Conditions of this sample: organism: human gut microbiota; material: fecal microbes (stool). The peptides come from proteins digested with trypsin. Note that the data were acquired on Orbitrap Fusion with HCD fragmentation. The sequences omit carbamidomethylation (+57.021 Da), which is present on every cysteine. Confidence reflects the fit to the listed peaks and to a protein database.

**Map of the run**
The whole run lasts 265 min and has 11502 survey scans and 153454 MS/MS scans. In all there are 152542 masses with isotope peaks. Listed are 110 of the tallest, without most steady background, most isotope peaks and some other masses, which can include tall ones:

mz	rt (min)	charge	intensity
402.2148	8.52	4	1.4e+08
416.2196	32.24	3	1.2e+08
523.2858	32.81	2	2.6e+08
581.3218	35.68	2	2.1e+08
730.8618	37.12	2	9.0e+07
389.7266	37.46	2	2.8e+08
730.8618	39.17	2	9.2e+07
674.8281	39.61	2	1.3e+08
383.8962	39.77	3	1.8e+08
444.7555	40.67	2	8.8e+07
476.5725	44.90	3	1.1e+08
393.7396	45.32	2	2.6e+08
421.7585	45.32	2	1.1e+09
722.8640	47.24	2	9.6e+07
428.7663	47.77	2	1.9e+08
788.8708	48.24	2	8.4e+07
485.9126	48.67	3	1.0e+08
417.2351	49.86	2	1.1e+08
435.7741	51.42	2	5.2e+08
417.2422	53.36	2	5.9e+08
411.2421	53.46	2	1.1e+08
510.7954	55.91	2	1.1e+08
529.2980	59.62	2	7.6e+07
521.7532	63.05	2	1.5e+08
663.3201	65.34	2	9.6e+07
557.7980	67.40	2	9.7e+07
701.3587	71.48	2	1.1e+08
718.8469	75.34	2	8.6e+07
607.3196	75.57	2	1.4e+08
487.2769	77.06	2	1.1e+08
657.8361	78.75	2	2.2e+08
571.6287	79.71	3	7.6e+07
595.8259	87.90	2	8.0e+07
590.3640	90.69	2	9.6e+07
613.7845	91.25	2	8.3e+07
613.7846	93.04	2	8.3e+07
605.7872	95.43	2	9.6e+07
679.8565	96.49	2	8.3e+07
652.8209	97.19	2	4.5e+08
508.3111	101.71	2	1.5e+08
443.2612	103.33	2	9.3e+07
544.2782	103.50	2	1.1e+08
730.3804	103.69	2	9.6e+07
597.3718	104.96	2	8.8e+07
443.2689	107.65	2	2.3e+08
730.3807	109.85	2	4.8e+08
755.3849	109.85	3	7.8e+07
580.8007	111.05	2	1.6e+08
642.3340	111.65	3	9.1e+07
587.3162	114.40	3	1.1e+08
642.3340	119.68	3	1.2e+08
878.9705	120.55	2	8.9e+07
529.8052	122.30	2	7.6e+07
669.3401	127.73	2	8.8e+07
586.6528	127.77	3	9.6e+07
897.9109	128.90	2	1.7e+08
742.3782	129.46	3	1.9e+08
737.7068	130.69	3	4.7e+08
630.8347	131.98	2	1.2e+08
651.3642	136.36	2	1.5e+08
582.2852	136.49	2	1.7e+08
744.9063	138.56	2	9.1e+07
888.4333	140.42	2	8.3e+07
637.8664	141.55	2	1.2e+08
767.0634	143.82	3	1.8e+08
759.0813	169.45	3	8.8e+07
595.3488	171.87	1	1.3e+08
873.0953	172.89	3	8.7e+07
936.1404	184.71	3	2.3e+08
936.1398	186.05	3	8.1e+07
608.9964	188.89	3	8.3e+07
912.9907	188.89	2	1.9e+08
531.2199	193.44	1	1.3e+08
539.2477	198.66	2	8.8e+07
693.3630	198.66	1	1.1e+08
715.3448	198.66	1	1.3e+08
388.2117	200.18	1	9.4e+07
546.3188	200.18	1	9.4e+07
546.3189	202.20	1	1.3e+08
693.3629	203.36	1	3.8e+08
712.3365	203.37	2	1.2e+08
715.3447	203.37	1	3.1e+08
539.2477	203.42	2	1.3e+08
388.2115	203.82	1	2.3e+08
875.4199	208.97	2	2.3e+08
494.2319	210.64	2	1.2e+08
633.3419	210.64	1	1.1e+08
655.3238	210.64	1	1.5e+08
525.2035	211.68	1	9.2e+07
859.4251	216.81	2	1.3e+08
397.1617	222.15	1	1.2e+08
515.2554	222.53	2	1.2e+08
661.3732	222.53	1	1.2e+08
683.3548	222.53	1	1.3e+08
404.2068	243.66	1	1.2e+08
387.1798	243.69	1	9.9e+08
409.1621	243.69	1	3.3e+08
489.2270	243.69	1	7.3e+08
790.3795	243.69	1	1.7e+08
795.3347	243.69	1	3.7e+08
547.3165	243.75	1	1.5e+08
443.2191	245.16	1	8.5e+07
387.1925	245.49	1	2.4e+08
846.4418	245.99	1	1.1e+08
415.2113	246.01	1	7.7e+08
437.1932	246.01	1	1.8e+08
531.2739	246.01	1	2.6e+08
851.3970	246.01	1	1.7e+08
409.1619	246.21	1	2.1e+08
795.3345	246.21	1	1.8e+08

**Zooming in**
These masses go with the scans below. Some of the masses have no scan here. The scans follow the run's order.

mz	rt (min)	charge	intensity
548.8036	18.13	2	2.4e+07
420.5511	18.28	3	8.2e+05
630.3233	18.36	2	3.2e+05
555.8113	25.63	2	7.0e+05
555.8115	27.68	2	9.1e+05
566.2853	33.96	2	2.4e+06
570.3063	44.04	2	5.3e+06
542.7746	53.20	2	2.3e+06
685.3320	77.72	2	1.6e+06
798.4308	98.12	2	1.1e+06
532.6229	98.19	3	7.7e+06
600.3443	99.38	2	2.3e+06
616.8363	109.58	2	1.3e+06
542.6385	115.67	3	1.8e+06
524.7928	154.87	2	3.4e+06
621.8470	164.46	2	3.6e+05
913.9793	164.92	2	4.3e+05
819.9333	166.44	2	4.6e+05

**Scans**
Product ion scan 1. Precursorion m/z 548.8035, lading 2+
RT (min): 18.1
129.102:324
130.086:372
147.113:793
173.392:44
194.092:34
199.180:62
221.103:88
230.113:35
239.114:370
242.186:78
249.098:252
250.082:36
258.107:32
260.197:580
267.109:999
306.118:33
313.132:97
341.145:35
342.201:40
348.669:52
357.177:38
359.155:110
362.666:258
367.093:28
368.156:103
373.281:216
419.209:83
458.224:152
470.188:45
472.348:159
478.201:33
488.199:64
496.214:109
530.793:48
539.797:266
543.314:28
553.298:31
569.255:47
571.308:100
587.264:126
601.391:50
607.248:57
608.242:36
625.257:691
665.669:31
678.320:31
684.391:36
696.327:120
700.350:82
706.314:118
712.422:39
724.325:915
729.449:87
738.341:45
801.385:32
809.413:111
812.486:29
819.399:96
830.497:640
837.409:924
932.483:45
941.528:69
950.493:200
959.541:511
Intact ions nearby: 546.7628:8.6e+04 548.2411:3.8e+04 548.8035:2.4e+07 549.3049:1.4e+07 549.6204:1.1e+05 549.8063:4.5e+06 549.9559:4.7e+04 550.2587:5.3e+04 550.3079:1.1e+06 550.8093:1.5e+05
Top hit: HETQEVLIK
Reliability: 99%
What each peak is: y1 = 147.113; y2 = 260.197; y3 = 373.281; y4 = 472.348; y5 = 601.391; y6 = 729.449; y7 = 830.497; y8 = 959.541; b2 = 267.109; b3 = 368.156; b4 = 496.214; b5 = 625.257; b5²⁺ = 313.132; b6 = 724.325; b6²⁺ = 362.666; b7 = 837.409; b7²⁺ = 419.209; b8 = 950.493; y1-H2O = 129.102; y1-NH3 = 130.086; y2-H2O = 242.186; y6-NH3 = 712.422; y7-H2O = 812.486; y8-H2O = 941.528; b2-H2O = 249.098; b4-H2O = 478.201; b5-H2O = 607.248; b6-H2O = 706.314; b7-H2O = 819.399; b8-H2O = 932.483; a2 = 239.114; a6 = 696.327; a7 = 809.413; precursor-H2O²⁺ = 539.797; int. TQ = 230.113; int. QE = 258.107; int. ETQ-H2O = 341.145; int. EVL = 342.201; int. QEV = 357.177; int. ETQ = 359.155; int. TQEV = 458.224; int. ETQE = 488.199

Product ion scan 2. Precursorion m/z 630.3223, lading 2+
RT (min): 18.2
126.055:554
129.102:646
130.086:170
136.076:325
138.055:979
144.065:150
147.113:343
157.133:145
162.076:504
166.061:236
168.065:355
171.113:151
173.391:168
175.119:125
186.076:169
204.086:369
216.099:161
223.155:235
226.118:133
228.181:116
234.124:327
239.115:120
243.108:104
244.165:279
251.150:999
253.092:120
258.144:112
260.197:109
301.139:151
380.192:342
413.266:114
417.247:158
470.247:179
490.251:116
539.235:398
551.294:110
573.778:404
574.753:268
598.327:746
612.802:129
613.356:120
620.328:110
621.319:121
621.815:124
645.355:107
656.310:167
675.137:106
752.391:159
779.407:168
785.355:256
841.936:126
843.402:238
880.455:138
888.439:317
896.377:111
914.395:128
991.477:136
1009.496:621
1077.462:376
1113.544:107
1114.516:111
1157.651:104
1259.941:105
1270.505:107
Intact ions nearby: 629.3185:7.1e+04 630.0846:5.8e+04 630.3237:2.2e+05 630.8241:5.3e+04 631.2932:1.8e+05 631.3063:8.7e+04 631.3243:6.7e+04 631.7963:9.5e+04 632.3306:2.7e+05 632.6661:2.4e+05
Top hit: LHEQYSNQIK
Reliability: 99%
What each peak is: y1 = 147.113; y2 = 260.197; y6 = 752.391; y7 = 880.455; y8 = 1009.496; y9²⁺ = 573.778; b2 = 251.150; b3 = 380.192; b9 = 1113.544; y1-H2O = 129.102; y1-NH3 = 130.086; y8-H2O = 991.477; a2 = 223.155; precursor-H2O²⁺ = 621.319; precursor-NH3²⁺ = 621.815; immonium Y = 136.076

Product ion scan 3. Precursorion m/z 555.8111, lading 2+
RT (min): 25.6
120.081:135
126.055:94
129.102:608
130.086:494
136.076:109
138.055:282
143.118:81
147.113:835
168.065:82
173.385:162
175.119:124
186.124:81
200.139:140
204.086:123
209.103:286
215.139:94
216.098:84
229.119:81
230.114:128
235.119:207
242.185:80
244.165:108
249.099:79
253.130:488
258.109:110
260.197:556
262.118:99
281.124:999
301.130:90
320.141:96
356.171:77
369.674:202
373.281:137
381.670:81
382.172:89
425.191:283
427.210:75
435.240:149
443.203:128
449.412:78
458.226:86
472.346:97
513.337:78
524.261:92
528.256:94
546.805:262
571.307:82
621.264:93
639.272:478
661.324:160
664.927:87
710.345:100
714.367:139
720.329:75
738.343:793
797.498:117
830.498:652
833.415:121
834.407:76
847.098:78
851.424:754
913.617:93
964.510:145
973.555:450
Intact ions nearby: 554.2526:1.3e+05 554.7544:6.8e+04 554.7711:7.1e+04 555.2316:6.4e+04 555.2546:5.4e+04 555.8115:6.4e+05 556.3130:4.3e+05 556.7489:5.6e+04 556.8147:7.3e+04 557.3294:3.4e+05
Compared with scan 1, the neutral mass is about 14.02 Da heavier. Recurring here: that scan's y1, y2, y3, y4 and y7. Shifted by that mass, divided by the ion's charge: that scan's b2 to 281.124, b3 to 382.172, b5 to 639.272, b5²⁺ to 320.141, b6 to 738.343.
Top hit: HE[Methyl]TQEVLIK
Reliability: 90%
What each peak is: y1 = 147.113; y2 = 260.197; y3 = 373.281; y4 = 472.346; y7 = 830.498; y8 = 973.555; b2 = 281.124; b3 = 382.172; b5 = 639.272; b5²⁺ = 320.141; b6 = 738.343; b6²⁺ = 369.674; b7 = 851.424; b8 = 964.510; y1-H2O = 129.102; y1-NH3 = 130.086; y2-H2O = 242.185; b5-H2O = 621.264; b6-H2O = 720.329; b7-H2O = 833.415; b7-NH3 = 834.407; a2 = 253.130; a6 = 710.345; precursor-H2O²⁺ = 546.805; int. EV = 229.119; int. TQ = 230.114; int. QE = 258.109; int. TQEV = 458.226

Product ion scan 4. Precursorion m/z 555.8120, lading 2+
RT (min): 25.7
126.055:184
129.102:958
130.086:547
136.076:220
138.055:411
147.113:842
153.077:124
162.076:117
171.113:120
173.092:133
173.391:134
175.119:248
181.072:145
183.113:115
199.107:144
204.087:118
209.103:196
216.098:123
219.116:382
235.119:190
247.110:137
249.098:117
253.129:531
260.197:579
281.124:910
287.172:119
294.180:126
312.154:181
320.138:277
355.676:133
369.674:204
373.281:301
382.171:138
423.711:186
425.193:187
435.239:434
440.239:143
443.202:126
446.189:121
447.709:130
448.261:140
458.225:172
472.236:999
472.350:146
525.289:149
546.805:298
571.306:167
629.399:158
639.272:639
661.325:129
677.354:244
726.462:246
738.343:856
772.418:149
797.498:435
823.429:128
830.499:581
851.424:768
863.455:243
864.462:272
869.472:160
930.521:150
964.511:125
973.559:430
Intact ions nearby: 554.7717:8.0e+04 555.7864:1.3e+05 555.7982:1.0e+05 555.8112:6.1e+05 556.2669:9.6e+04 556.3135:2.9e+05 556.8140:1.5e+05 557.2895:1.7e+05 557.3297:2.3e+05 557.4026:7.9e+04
The same precursor as scan 3 and at about the same time. Recurring here: that scan's b7, b8, y1, y2, y3, y4, y7 and y8.
Top hit: HE[Methyl]TQEVLIK
Reliability: 90%
What each peak is: y1 = 147.113; y2 = 260.197; y3 = 373.281; y4 = 472.350; y7 = 830.499; y8 = 973.559; b2 = 281.124; b3 = 382.171; b5 = 639.272; b5²⁺ = 320.138; b6 = 738.343; b6²⁺ = 369.674; b7 = 851.424; b8 = 964.511; y1-H2O = 129.102; y1-NH3 = 130.086; a2 = 253.129; a7 = 823.429; precursor-H2O²⁺ = 546.805; int. TQEV = 458.225

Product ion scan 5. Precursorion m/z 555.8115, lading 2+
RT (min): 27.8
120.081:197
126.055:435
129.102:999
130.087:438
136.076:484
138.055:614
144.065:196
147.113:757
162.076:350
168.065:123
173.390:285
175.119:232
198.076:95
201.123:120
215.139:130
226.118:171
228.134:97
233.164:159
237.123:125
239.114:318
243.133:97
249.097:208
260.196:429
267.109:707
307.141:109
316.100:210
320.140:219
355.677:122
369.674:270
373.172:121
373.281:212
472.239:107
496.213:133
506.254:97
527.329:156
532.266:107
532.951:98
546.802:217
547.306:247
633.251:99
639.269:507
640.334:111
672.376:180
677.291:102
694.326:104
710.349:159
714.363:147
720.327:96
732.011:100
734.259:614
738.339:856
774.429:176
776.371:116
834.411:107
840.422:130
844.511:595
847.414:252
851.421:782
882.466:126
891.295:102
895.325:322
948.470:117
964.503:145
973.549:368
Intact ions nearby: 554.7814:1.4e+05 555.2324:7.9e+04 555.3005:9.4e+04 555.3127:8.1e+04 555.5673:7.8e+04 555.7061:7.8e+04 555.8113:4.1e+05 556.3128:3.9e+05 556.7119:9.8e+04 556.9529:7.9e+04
The same precursor as scan 3, but 2 min later. A modification may sit on another residue here, which would move the fragments between the two sites. The peaks in common include scan 3's b6, b6²⁺, b7, b8, y1, y2, y3 and y8.
Top hit: HETQE[Methyl]VLIK
Reliability: 90%
What each peak is: y1 = 147.113; y2 = 260.196; y3 = 373.281; y7 = 844.511; y8 = 973.549; b2 = 267.109; b4 = 496.213; b5 = 639.269; b5²⁺ = 320.140; b6 = 738.339; b6²⁺ = 369.674; b7 = 851.421; b8 = 964.503; y1-H2O = 129.102; y1-NH3 = 130.087; b2-H2O = 249.097; b6-H2O = 720.327; a2 = 239.114; a6 = 710.349; precursor-H2O²⁺ = 546.802; int. E[Methyl]V-CO = 215.139; int. E[Methyl]V = 243.133; int. TQE[Methyl] = 373.172; int. TQE[Methyl]V = 472.239; precursor-H2O²⁺ iso1 = 547.306

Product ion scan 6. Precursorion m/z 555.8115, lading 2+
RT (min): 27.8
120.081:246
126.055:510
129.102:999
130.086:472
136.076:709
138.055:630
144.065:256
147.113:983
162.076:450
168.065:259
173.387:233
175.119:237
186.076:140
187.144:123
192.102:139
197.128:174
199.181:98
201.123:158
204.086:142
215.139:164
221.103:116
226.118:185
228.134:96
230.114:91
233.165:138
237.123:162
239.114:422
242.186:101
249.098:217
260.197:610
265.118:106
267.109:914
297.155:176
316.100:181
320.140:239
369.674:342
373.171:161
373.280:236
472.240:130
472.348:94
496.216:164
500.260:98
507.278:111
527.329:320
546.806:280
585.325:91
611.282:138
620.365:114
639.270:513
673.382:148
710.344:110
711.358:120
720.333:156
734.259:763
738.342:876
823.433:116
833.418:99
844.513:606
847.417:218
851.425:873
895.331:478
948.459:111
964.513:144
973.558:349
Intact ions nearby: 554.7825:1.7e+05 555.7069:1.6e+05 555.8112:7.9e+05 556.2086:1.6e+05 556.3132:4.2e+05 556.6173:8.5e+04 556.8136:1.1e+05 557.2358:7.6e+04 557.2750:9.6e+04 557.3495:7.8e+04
Same precursor as scan 5 and at about the same time. The peaks in common include that scan's b6²⁺, b7, b8, y1, y2, y3, y7 and y8.
Top hit: HETQE[Methyl]VLIK
Reliability: 90%
What each peak is: y1 = 147.113; y2 = 260.197; y3 = 373.280; y4 = 472.348; y7 = 844.513; y8 = 973.558; b2 = 267.109; b4 = 496.216; b5 = 639.270; b5²⁺ = 320.140; b6 = 738.342; b6²⁺ = 369.674; b7 = 851.425; b8 = 964.513; y1-H2O = 129.102; y1-NH3 = 130.086; y2-H2O = 242.186; b2-H2O = 249.098; b6-H2O = 720.333; b7-H2O = 833.418; a2 = 239.114; a5 = 611.282; a6 = 710.344; a7 = 823.433; precursor-H2O²⁺ = 546.806; int. TQ = 230.114; int. TQE[Methyl] = 373.171; int. TQE[Methyl]V = 472.240

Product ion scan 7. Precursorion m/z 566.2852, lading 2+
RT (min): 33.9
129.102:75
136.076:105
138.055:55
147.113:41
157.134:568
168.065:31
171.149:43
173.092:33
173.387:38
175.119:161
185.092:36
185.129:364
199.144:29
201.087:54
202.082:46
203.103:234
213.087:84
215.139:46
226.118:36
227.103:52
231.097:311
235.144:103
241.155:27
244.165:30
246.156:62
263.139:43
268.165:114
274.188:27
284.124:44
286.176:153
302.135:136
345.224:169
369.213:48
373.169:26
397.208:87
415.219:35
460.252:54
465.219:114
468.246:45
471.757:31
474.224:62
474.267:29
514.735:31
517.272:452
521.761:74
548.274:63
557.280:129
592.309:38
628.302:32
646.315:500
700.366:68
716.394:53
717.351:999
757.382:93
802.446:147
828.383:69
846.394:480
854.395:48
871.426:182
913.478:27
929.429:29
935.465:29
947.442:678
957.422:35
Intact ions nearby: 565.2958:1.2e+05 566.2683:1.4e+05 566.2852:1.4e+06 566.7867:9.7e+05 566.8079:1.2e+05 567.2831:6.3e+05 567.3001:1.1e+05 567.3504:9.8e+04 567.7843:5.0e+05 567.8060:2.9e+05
Top hit: ALTEAEGDVAR
Reliability: 99%
What each peak is: y1 = 175.119; y2 = 246.156; y3 = 345.224; y4 = 460.252; y5 = 517.272; y6 = 646.315; y7 = 717.351; y8 = 846.394; y9 = 947.442; y9²⁺ = 474.224; b2 = 185.129; b3 = 286.176; b4 = 415.219; y6-H2O = 628.302; y8-H2O = 828.383; y9-H2O = 929.429; y9-H2O²⁺ = 465.219; y10-H2O²⁺ = 521.761; b3-H2O = 268.165; b4-H2O = 397.208; b5-H2O = 468.246; a2 = 157.134; precursor-H2O²⁺ = 557.280; int. EA-CO = 173.092; int. EA = 201.087; int. TE-CO = 203.103; int. TE-H2O = 213.087; int. LT = 215.139; int. TE = 231.097; int. TEA-H2O = 284.124; int. TEA = 302.135

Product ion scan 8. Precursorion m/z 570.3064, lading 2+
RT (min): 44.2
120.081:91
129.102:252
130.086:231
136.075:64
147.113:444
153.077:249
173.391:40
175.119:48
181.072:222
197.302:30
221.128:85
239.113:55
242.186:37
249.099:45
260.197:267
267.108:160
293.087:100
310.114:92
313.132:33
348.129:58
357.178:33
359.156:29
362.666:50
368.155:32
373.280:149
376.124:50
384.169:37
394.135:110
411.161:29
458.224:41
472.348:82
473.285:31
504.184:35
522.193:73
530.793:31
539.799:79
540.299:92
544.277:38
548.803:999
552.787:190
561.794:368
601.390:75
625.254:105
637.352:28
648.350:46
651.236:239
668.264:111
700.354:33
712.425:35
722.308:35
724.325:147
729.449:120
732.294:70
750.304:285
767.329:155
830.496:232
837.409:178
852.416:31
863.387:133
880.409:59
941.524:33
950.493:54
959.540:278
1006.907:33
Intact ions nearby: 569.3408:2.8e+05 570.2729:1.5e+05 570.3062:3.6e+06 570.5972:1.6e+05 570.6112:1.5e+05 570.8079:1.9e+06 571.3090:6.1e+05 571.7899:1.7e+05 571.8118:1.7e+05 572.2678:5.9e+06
Against scan 1, the neutral mass is about 43.01 Da heavier. Recurring here: scan 1's y1, y2, y3, y4, y5, y6, y7 and y8. Shifted by that mass, divided by the ion's charge: scan 1's b2 to 310.114, b3 to 411.161, b5 to 668.264, b6 to 767.329, b6²⁺ to 384.169.
Top hit: [Carbamyl]-HETQEVLIK
Reliability: 90%
What each peak is: y1 = 147.113; y2 = 260.197; y3 = 373.280; y4 = 472.348; y5 = 601.390; y6 = 729.449; y7 = 830.496; y8 = 959.540; b1 = 181.072; b2 = 310.114; b3 = 411.161; b5 = 668.264; b6 = 767.329; b6²⁺ = 384.169; b7 = 880.409; y1-H2O = 129.102; y1-NH3 = 130.086; y2-H2O = 242.186; y6-NH3 = 712.425; y8-H2O = 941.524; b4-NH3 = 522.193; b5-NH3 = 651.236; b6-NH3 = 750.304; b7-NH3 = 863.387; a1 = 153.077; a7 = 852.416; precursor-NH3²⁺ = 561.794; int. QEV = 357.178; int. ETQ = 359.156; int. TQEV = 458.224

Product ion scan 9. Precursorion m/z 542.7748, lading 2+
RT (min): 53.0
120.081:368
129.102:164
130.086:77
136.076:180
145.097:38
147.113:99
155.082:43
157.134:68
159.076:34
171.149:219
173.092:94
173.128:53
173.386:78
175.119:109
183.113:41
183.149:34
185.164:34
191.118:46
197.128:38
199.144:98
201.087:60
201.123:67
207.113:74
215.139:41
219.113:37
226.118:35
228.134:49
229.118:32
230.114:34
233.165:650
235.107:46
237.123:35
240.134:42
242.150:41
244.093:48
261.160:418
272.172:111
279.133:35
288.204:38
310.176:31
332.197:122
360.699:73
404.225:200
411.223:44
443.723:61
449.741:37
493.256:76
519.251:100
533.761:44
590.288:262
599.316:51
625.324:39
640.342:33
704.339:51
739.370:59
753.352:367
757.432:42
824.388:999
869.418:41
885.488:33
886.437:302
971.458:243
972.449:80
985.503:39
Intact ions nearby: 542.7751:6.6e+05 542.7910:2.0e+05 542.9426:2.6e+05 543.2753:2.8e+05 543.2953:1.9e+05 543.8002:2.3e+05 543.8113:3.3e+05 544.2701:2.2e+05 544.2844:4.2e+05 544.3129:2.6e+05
Top hit: IFAYADTQR
Reliability: 99%
What each peak is: y1 = 175.119; y3 = 404.225; y4 = 519.251; y5 = 590.288; y6 = 753.352; y7 = 824.388; y8 = 971.458; b2 = 261.160; b3 = 332.197; a2 = 233.165; int. FA-CO = 191.118; int. AY-CO = 207.113; int. FA = 219.113; int. TQ = 230.114; int. AY = 235.107; immonium F = 120.081; immonium Y = 136.076

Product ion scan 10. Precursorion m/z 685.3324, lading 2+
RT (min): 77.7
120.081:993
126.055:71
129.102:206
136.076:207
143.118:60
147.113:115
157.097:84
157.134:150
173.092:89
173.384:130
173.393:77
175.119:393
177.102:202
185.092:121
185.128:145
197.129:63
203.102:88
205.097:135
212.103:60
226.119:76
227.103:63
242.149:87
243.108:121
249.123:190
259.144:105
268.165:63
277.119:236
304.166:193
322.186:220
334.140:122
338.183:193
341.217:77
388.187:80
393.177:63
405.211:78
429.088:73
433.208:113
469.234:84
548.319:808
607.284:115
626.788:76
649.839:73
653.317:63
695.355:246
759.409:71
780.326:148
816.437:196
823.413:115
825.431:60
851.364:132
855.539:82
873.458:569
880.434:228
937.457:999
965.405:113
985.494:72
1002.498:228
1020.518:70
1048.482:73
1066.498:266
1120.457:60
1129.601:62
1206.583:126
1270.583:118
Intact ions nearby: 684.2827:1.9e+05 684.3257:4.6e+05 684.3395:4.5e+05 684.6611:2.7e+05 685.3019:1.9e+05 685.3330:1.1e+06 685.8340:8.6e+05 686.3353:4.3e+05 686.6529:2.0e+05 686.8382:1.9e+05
Top hit: VGFEGGQM[Oxidation]PLYR
Reliability: 99%
What each peak is: y1 = 175.119; y2 = 338.183; y4 = 548.319; y5 = 695.355; y6 = 823.413; y7 = 880.434; y8 = 937.457; y8²⁺ = 469.234; y9 = 1066.498; y10²⁺ = 607.284; y11 = 1270.583; b2 = 157.097; b3 = 304.166; b4 = 433.208; y7-CH4SO = 816.437; y8-CH4SO = 873.458; y9-CH4SO = 1002.498; y9-H2O = 1048.482; y11-CH4SO = 1206.583; y11-H2O²⁺ = 626.788; a2 = 129.102; a4 = 405.211; int. GF-CO = 177.102; int. GF = 205.097; int. GGQ = 243.108; int. FE-CO = 249.123; int. FE = 277.119; int. GFE = 334.140; immonium F = 120.081; immonium Y = 136.076

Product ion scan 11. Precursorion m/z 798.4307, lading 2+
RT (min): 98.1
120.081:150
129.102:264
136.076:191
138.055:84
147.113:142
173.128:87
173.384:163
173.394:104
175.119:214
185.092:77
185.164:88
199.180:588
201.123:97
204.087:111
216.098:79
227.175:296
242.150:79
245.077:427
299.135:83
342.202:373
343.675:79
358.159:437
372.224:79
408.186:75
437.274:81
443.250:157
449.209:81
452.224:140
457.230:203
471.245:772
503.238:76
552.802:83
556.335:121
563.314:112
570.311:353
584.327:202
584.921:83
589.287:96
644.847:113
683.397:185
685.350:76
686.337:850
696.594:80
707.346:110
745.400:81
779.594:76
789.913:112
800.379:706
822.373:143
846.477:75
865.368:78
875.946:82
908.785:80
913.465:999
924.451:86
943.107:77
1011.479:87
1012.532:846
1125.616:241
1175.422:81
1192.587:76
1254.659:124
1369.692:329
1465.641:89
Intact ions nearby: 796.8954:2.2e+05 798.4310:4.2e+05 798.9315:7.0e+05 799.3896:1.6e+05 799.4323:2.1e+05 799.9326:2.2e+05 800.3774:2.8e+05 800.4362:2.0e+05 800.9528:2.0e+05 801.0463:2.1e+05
Top hit: LIDEIVINPHYNR
Reliability: 99%
What each peak is: y1 = 175.119; y3 = 452.224; y4 = 589.287; y5 = 686.337; y6 = 800.379; y7 = 913.465; y7²⁺ = 457.230; y8 = 1012.532; y9 = 1125.616; y9²⁺ = 563.314; y10 = 1254.659; y11 = 1369.692; y11²⁺ = 685.350; b2 = 227.175; b3 = 342.202; b4 = 471.245; b5 = 584.327; b6 = 683.397; a2 = 199.180; a4 = 443.250; a5 = 556.335; precursor-NH3²⁺ = 789.913; int. DE = 245.077; int. IDE = 358.159; immonium Y = 136.076

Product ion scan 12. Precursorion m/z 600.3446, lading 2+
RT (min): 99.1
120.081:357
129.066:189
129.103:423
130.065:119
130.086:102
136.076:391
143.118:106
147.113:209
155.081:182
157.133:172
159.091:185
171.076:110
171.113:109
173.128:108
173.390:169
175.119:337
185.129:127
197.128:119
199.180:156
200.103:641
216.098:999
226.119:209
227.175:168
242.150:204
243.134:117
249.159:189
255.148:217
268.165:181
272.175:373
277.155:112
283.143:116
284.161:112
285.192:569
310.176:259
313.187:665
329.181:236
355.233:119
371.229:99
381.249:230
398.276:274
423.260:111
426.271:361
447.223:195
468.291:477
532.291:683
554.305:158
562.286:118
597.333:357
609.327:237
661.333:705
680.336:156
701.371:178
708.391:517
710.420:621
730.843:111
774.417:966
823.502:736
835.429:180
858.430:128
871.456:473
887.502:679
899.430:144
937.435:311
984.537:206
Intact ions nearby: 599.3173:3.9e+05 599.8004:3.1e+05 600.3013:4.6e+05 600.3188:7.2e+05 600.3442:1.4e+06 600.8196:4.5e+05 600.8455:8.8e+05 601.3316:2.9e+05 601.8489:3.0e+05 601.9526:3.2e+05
Top hit: AGAILLEPIM[Oxidation]R
Reliability: 95%
What each peak is: y1 = 175.119; y4 = 532.291; y5 = 661.333; y6 = 774.417; y7 = 887.502; b2 = 129.066; b3 = 200.103; b4 = 313.187; b5 = 426.271; y4-CH4SO = 468.291; y5-CH4SO = 597.333; y6-CH4SO = 710.420; y7-CH4SO = 823.502; a4 = 285.192; a5 = 398.276; int. GAI = 242.150; int. GAIL = 355.233

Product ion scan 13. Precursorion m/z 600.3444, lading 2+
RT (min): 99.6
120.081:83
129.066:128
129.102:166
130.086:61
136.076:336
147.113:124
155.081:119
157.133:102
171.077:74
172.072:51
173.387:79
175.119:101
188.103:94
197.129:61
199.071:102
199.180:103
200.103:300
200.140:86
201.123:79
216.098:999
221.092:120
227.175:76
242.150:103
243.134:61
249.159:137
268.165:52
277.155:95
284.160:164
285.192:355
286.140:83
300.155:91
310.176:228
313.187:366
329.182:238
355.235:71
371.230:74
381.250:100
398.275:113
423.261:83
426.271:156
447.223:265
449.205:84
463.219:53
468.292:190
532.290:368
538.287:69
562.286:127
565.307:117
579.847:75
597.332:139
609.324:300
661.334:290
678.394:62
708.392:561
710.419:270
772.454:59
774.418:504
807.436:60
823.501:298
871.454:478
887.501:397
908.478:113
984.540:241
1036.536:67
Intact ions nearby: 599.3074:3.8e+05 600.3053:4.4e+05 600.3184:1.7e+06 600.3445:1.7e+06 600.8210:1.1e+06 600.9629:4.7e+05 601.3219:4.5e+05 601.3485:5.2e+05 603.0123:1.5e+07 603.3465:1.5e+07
The same precursor as scan 12. The peaks in common include that scan's b3, b4, b5, y1, y4, y5, y6 and y7.
Top hit: AGAILLEPIM[Oxidation]R
Reliability: 95%
What each peak is: y1 = 175.119; y4 = 532.290; y5 = 661.334; y6 = 774.418; y7 = 887.501; b2 = 129.066; b3 = 200.103; b4 = 313.187; b5 = 426.271; y4-CH4SO = 468.292; y5-CH4SO = 597.332; y6-CH4SO = 710.419; y7-CH4SO = 823.501; a4 = 285.192; a5 = 398.275; int. GAI = 242.150; int. GAIL = 355.235

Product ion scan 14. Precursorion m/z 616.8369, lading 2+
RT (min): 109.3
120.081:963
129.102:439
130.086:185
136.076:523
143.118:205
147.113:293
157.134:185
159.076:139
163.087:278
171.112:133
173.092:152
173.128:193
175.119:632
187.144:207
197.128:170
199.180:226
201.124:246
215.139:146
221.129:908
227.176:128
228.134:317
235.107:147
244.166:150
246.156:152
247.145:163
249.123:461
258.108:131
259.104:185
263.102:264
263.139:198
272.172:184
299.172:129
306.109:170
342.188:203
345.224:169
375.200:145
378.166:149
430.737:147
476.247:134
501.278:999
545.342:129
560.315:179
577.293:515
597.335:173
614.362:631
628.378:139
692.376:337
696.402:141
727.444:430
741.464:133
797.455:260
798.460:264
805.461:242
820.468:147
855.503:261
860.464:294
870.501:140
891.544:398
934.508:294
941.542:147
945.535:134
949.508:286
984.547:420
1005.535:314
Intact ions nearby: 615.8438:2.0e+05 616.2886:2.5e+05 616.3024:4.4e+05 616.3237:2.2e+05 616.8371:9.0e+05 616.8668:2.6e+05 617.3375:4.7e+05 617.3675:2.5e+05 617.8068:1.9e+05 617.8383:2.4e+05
Top hit: TFEQLIGATPR
Reliability: 99%
What each peak is: y1 = 175.119; y2 = 272.172; y5 = 501.278; y6 = 614.362; y7 = 727.444; y8 = 855.503; y9 = 984.547; b2 = 249.123; b3 = 378.166; y6-NH3 = 597.335; y6-NH3²⁺ = 299.172; a2 = 221.129; immonium F = 120.081

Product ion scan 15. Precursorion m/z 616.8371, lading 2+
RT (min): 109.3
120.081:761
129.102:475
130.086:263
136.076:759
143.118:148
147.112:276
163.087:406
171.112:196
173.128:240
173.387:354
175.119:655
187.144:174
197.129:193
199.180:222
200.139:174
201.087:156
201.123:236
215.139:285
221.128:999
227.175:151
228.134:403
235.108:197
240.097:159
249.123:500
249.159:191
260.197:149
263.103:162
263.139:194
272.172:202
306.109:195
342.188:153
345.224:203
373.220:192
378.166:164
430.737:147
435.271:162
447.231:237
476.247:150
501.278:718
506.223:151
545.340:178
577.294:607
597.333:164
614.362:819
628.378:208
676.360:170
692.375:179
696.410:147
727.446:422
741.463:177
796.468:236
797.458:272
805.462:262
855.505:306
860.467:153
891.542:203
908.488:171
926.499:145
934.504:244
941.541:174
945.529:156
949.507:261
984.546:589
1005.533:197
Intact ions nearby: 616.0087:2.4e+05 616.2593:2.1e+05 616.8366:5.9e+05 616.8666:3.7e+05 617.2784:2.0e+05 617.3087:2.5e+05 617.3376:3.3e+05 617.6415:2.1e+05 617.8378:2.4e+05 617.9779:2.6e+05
Same precursor as scan 14 and at about the same time. Recurring here: that scan's b3, y1, y2, y5, y6, y7, y8 and y9.
Top hit: TFEQLIGATPR
Reliability: 99%
What each peak is: y1 = 175.119; y2 = 272.172; y3 = 373.220; y5 = 501.278; y6 = 614.362; y7 = 727.446; y8 = 855.505; y9 = 984.546; b2 = 249.123; b3 = 378.166; b4 = 506.223; y6-NH3 = 597.333; a2 = 221.128; immonium F = 120.081

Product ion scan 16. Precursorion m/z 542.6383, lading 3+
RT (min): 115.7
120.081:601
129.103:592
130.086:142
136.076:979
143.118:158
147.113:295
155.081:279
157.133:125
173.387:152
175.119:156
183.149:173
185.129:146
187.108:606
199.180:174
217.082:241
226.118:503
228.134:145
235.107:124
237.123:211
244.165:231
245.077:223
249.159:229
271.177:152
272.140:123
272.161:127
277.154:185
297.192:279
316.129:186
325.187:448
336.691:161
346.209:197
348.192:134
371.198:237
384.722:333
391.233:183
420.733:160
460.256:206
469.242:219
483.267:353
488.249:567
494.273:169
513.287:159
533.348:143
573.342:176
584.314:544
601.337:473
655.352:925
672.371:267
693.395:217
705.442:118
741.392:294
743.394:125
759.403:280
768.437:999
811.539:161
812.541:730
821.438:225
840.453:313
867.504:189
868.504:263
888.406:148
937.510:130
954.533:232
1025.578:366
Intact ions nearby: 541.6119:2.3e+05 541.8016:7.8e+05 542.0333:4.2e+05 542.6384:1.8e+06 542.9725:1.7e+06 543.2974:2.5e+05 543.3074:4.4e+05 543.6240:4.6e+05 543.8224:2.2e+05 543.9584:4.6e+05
Top hit: PGAVYLASVLATHAQK
Reliability: 99%
What each peak is: y1 = 147.113; y3 = 346.209; y4 = 483.267; y5 = 584.314; y6 = 655.352; y7 = 768.437; y7²⁺ = 384.722; y8 = 867.504; y9 = 954.533; y10 = 1025.578; y10²⁺ = 513.287; b2 = 155.081; b3 = 226.118; b4 = 325.187; b5 = 488.249; b6 = 601.337; b7 = 672.371; b8 = 759.403; y1-H2O = 129.103; y1-NH3 = 130.086; y9-NH3 = 937.510; b8-H2O = 741.392; b9-H2O = 840.453; a4 = 297.192; a5 = 460.256; a6 = 573.342; int. LA-CO = 157.133; int. LA = 185.129; int. SV = 187.108; int. GAV = 228.134; int. YL-CO = 249.159; int. LAS = 272.161; int. YL = 277.154; int. YLA = 348.192; immonium Y = 136.076

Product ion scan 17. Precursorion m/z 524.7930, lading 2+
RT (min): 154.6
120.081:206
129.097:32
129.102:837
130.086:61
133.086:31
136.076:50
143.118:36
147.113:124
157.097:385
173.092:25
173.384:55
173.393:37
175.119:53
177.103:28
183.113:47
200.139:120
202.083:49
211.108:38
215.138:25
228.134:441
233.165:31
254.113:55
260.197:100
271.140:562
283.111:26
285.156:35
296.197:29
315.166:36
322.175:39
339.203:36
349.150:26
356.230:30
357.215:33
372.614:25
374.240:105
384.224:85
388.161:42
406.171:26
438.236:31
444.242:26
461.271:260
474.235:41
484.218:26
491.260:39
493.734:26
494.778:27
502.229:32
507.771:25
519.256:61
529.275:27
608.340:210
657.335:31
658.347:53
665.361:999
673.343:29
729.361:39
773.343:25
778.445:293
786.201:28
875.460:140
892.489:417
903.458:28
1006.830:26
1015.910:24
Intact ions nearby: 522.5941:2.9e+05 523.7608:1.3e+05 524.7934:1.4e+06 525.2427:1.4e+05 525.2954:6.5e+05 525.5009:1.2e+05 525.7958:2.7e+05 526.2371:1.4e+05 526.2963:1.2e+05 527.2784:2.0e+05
Top hit: [Carbamyl]-INLGFSNLK
Reliability: 85%
Other candidates: anything else (15%)
What each peak is: y1 = 147.113; y2 = 260.197; y3 = 374.240; y4 = 461.271; y5 = 608.340; y6 = 665.361; y7 = 778.445; y8 = 892.489; b1 = 157.097; b2 = 271.140; b3 = 384.224; y1-NH3 = 130.086; y3-NH3 = 357.215; y4-NH3 = 444.242; y8-NH3 = 875.460; y8-NH3²⁺ = 438.236; b2-NH3 = 254.113; b6-H2O = 657.335; a1 = 129.102; a3 = 356.230; int. NL-CO = 200.139; int. SN = 202.083; int. NL = 228.134; int. NLG = 285.156; int. SNL = 315.166; int. FSN = 349.150; int. GFSN = 406.171; immonium F = 120.081

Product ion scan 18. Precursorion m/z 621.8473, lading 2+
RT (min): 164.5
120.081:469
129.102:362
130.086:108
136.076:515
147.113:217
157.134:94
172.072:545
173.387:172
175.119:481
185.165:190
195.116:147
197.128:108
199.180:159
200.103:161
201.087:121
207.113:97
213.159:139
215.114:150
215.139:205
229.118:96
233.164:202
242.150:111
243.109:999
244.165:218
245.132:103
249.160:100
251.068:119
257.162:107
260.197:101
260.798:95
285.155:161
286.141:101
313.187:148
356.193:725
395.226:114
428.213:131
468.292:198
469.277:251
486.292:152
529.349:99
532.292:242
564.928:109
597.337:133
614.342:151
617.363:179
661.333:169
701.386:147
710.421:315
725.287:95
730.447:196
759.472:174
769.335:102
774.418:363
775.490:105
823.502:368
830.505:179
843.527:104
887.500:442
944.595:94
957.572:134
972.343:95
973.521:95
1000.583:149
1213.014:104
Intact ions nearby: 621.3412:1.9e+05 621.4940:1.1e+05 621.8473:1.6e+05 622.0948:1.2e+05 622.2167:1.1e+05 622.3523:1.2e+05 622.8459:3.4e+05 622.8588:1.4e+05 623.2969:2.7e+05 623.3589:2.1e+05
Relative to scan 12, the neutral mass is about 43.01 Da heavier. The peaks in common include that scan's y1, y4, y5, y6 and y7. Moved by the same mass: scan 12's b2 to 172.072, b3 to 243.109, b4 to 356.193, b5 to 469.277.
Top hit: [Carbamyl]-AGAILLEPIM[Oxidation]R
Reliability: 85%
Other candidates: anything else (15%)
What each peak is: y1 = 175.119; y4 = 532.292; y5 = 661.333; y6 = 774.418; y7 = 887.500; y8 = 1000.583; b2 = 172.072; b3 = 243.109; b4 = 356.193; b5 = 469.277; y4-CH4SO = 468.292; y5-CH4SO = 597.337; y6-CH4SO = 710.421; y7-CH4SO = 823.502; a3 = 215.114; int. GAI = 242.150

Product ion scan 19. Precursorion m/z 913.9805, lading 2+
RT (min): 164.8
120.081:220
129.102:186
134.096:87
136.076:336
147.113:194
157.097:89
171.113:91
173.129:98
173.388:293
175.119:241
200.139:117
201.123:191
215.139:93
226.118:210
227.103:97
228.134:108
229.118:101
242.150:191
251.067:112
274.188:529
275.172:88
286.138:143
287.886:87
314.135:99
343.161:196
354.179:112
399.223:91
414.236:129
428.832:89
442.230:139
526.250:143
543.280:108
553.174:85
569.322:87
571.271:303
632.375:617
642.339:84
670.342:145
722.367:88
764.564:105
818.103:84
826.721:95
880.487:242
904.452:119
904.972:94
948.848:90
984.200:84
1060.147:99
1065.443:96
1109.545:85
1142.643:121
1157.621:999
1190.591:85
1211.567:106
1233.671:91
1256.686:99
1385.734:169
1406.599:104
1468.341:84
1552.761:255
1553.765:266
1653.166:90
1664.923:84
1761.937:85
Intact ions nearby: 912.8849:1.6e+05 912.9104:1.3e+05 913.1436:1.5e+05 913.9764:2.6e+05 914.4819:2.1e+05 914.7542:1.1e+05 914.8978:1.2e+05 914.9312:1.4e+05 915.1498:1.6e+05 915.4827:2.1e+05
Top hit: GDLGVEVPAEEVPFLQK
Reliability: 99%
What each peak is: y1 = 147.113; y2 = 275.172; y5 = 632.375; y10 = 1157.621; y11 = 1256.686; y12 = 1385.734; b3 = 286.138; b4 = 343.161; b5 = 442.230; b6 = 571.271; b7 = 670.342; y1-H2O = 129.102; a5 = 414.236; a6 = 543.280; precursor-H2O²⁺ = 904.972; int. LGVE = 399.223; int. PAEEV = 526.250; immonium F = 120.081

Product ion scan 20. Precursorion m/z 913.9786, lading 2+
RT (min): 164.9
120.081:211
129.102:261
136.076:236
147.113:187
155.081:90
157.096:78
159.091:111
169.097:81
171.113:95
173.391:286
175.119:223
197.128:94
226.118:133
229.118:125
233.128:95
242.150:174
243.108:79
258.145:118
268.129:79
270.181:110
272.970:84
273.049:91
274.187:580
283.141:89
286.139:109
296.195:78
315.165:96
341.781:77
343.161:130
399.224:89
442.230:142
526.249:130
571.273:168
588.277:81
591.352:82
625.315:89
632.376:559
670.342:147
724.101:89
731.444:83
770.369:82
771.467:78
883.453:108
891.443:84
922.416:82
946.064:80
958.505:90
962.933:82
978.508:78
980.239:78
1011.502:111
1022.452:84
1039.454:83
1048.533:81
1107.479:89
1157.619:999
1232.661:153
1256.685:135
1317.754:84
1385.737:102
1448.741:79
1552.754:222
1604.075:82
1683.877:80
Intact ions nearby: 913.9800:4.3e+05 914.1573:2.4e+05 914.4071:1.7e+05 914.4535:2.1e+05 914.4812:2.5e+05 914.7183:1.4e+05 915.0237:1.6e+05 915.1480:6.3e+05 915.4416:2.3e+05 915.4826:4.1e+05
Same precursor as scan 19 and at about the same time. Shared peaks include that scan's b5, b6, b7, y1, y5, y10, y11 and y12.
Top hit: GDLGVEVPAEEVPFLQK
Reliability: 99%
What each peak is: y1 = 147.113; y5 = 632.376; y6 = 731.444; y10 = 1157.619; y11 = 1256.685; y12 = 1385.737; b3 = 286.139; b4 = 343.161; b5 = 442.230; b6 = 571.273; b7 = 670.342; y1-H2O = 129.102; b3-H2O = 268.129; a3 = 258.145; a4 = 315.165; int. LGV = 270.181; int. LGVE = 399.224; int. PAEEV = 526.249; immonium F = 120.081

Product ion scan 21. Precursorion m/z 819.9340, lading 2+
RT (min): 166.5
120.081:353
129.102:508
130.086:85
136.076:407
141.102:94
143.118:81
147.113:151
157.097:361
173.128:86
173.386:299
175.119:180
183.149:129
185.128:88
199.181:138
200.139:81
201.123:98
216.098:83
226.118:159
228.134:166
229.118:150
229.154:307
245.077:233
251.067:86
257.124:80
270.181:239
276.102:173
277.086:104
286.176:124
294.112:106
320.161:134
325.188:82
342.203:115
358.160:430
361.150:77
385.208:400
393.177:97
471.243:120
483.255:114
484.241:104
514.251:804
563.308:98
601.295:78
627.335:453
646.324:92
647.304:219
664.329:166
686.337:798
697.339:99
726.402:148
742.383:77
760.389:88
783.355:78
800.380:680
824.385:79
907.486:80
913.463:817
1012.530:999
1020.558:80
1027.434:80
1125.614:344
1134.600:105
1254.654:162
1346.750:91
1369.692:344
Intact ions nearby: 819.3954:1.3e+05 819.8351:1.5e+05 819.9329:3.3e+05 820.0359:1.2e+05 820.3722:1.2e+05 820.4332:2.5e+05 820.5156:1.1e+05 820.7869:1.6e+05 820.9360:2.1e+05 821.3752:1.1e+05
Against scan 11, this peptide measures about 43.01 Da heavier. Recurring here: scan 11's y5, y6, y7, y8, y9, y9²⁺, y10 and y11. Moved by the same mass: scan 11's b2 to 270.181, b3 to 385.208, b4 to 514.251, b5 to 627.335, b6 to 726.402.
Top hit: [Carbamyl]-LIDEIVINPHYNR
Reliability: 90%
What each peak is: y1 = 175.119; y5 = 686.337; y6 = 800.380; y7 = 913.463; y8 = 1012.530; y9 = 1125.614; y9²⁺ = 563.308; y10 = 1254.654; y11 = 1369.692; b1 = 157.097; b2 = 270.181; b3 = 385.208; b4 = 514.251; b5 = 627.335; b6 = 726.402; y6-NH3 = 783.355; a1 = 129.102; int. IN-CO = 200.139; int. ID-CO = 201.123; int. IN = 228.134; int. ID = 229.118; int. DE = 245.077; int. INP = 325.188; int. EIV = 342.203; int. IDE = 358.160; int. IDEI = 471.243; immonium Y = 136.076

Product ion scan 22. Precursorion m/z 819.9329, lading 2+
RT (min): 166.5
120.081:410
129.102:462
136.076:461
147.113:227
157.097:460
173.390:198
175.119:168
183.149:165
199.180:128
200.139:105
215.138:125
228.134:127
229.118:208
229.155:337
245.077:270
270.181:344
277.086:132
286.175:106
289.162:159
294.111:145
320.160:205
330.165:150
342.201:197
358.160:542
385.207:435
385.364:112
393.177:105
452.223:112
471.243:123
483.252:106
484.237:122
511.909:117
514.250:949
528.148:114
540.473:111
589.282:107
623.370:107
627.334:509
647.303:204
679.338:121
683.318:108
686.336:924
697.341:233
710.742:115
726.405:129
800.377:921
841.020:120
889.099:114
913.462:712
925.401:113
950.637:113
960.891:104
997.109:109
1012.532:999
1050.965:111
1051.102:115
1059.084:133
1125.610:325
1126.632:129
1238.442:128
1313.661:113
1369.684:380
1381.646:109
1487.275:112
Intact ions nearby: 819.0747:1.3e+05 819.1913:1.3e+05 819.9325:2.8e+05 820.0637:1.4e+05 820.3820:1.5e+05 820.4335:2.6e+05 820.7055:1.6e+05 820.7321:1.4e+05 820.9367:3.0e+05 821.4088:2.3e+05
Same precursor as scan 21 and at about the same time. Recurring here: scan 21's b6, y1, y5, y6, y7, y8, y9 and y11.
Top hit: [Carbamyl]-LIDEIVINPHYNR
Reliability: 90%
What each peak is: y1 = 175.119; y2 = 289.162; y3 = 452.223; y4 = 589.282; y5 = 686.336; y6 = 800.377; y7 = 913.462; y8 = 1012.532; y9 = 1125.610; y11 = 1369.684; b1 = 157.097; b2 = 270.181; b3 = 385.207; b4 = 514.250; b5 = 627.334; b6 = 726.405; a1 = 129.102; int. IN-CO = 200.139; int. IN = 228.134; int. ID = 229.118; int. DE = 245.077; int. EIV = 342.201; int. IDE = 358.160; int. IDEI = 471.243; immonium Y = 136.076

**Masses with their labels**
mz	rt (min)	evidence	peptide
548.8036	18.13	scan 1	HETQEVLIK
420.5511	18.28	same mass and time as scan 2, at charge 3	LHEQYSNQIK
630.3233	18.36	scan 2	LHEQYSNQIK
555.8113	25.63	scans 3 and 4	HE[Methyl]TQEVLIK
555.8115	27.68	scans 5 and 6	HETQE[Methyl]VLIK
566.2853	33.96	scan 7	ALTEAEGDVAR
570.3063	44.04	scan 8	[Carbamyl]-HETQEVLIK
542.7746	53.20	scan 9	IFAYADTQR
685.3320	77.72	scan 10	VGFEGGQM[Oxidation]PLYR
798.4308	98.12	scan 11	LIDEIVINPHYNR
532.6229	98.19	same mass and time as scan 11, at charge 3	LIDEIVINPHYNR
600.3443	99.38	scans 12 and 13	AGAILLEPIM[Oxidation]R
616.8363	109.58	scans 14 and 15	TFEQLIGATPR
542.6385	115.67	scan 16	PGAVYLASVLATHAQK
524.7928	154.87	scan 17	[Carbamyl]-INLGFSNLK
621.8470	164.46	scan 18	[Carbamyl]-AGAILLEPIM[Oxidation]R
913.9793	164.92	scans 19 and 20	GDLGVEVPAEEVPFLQK
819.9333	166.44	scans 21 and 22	[Carbamyl]-LIDEIVINPHYNR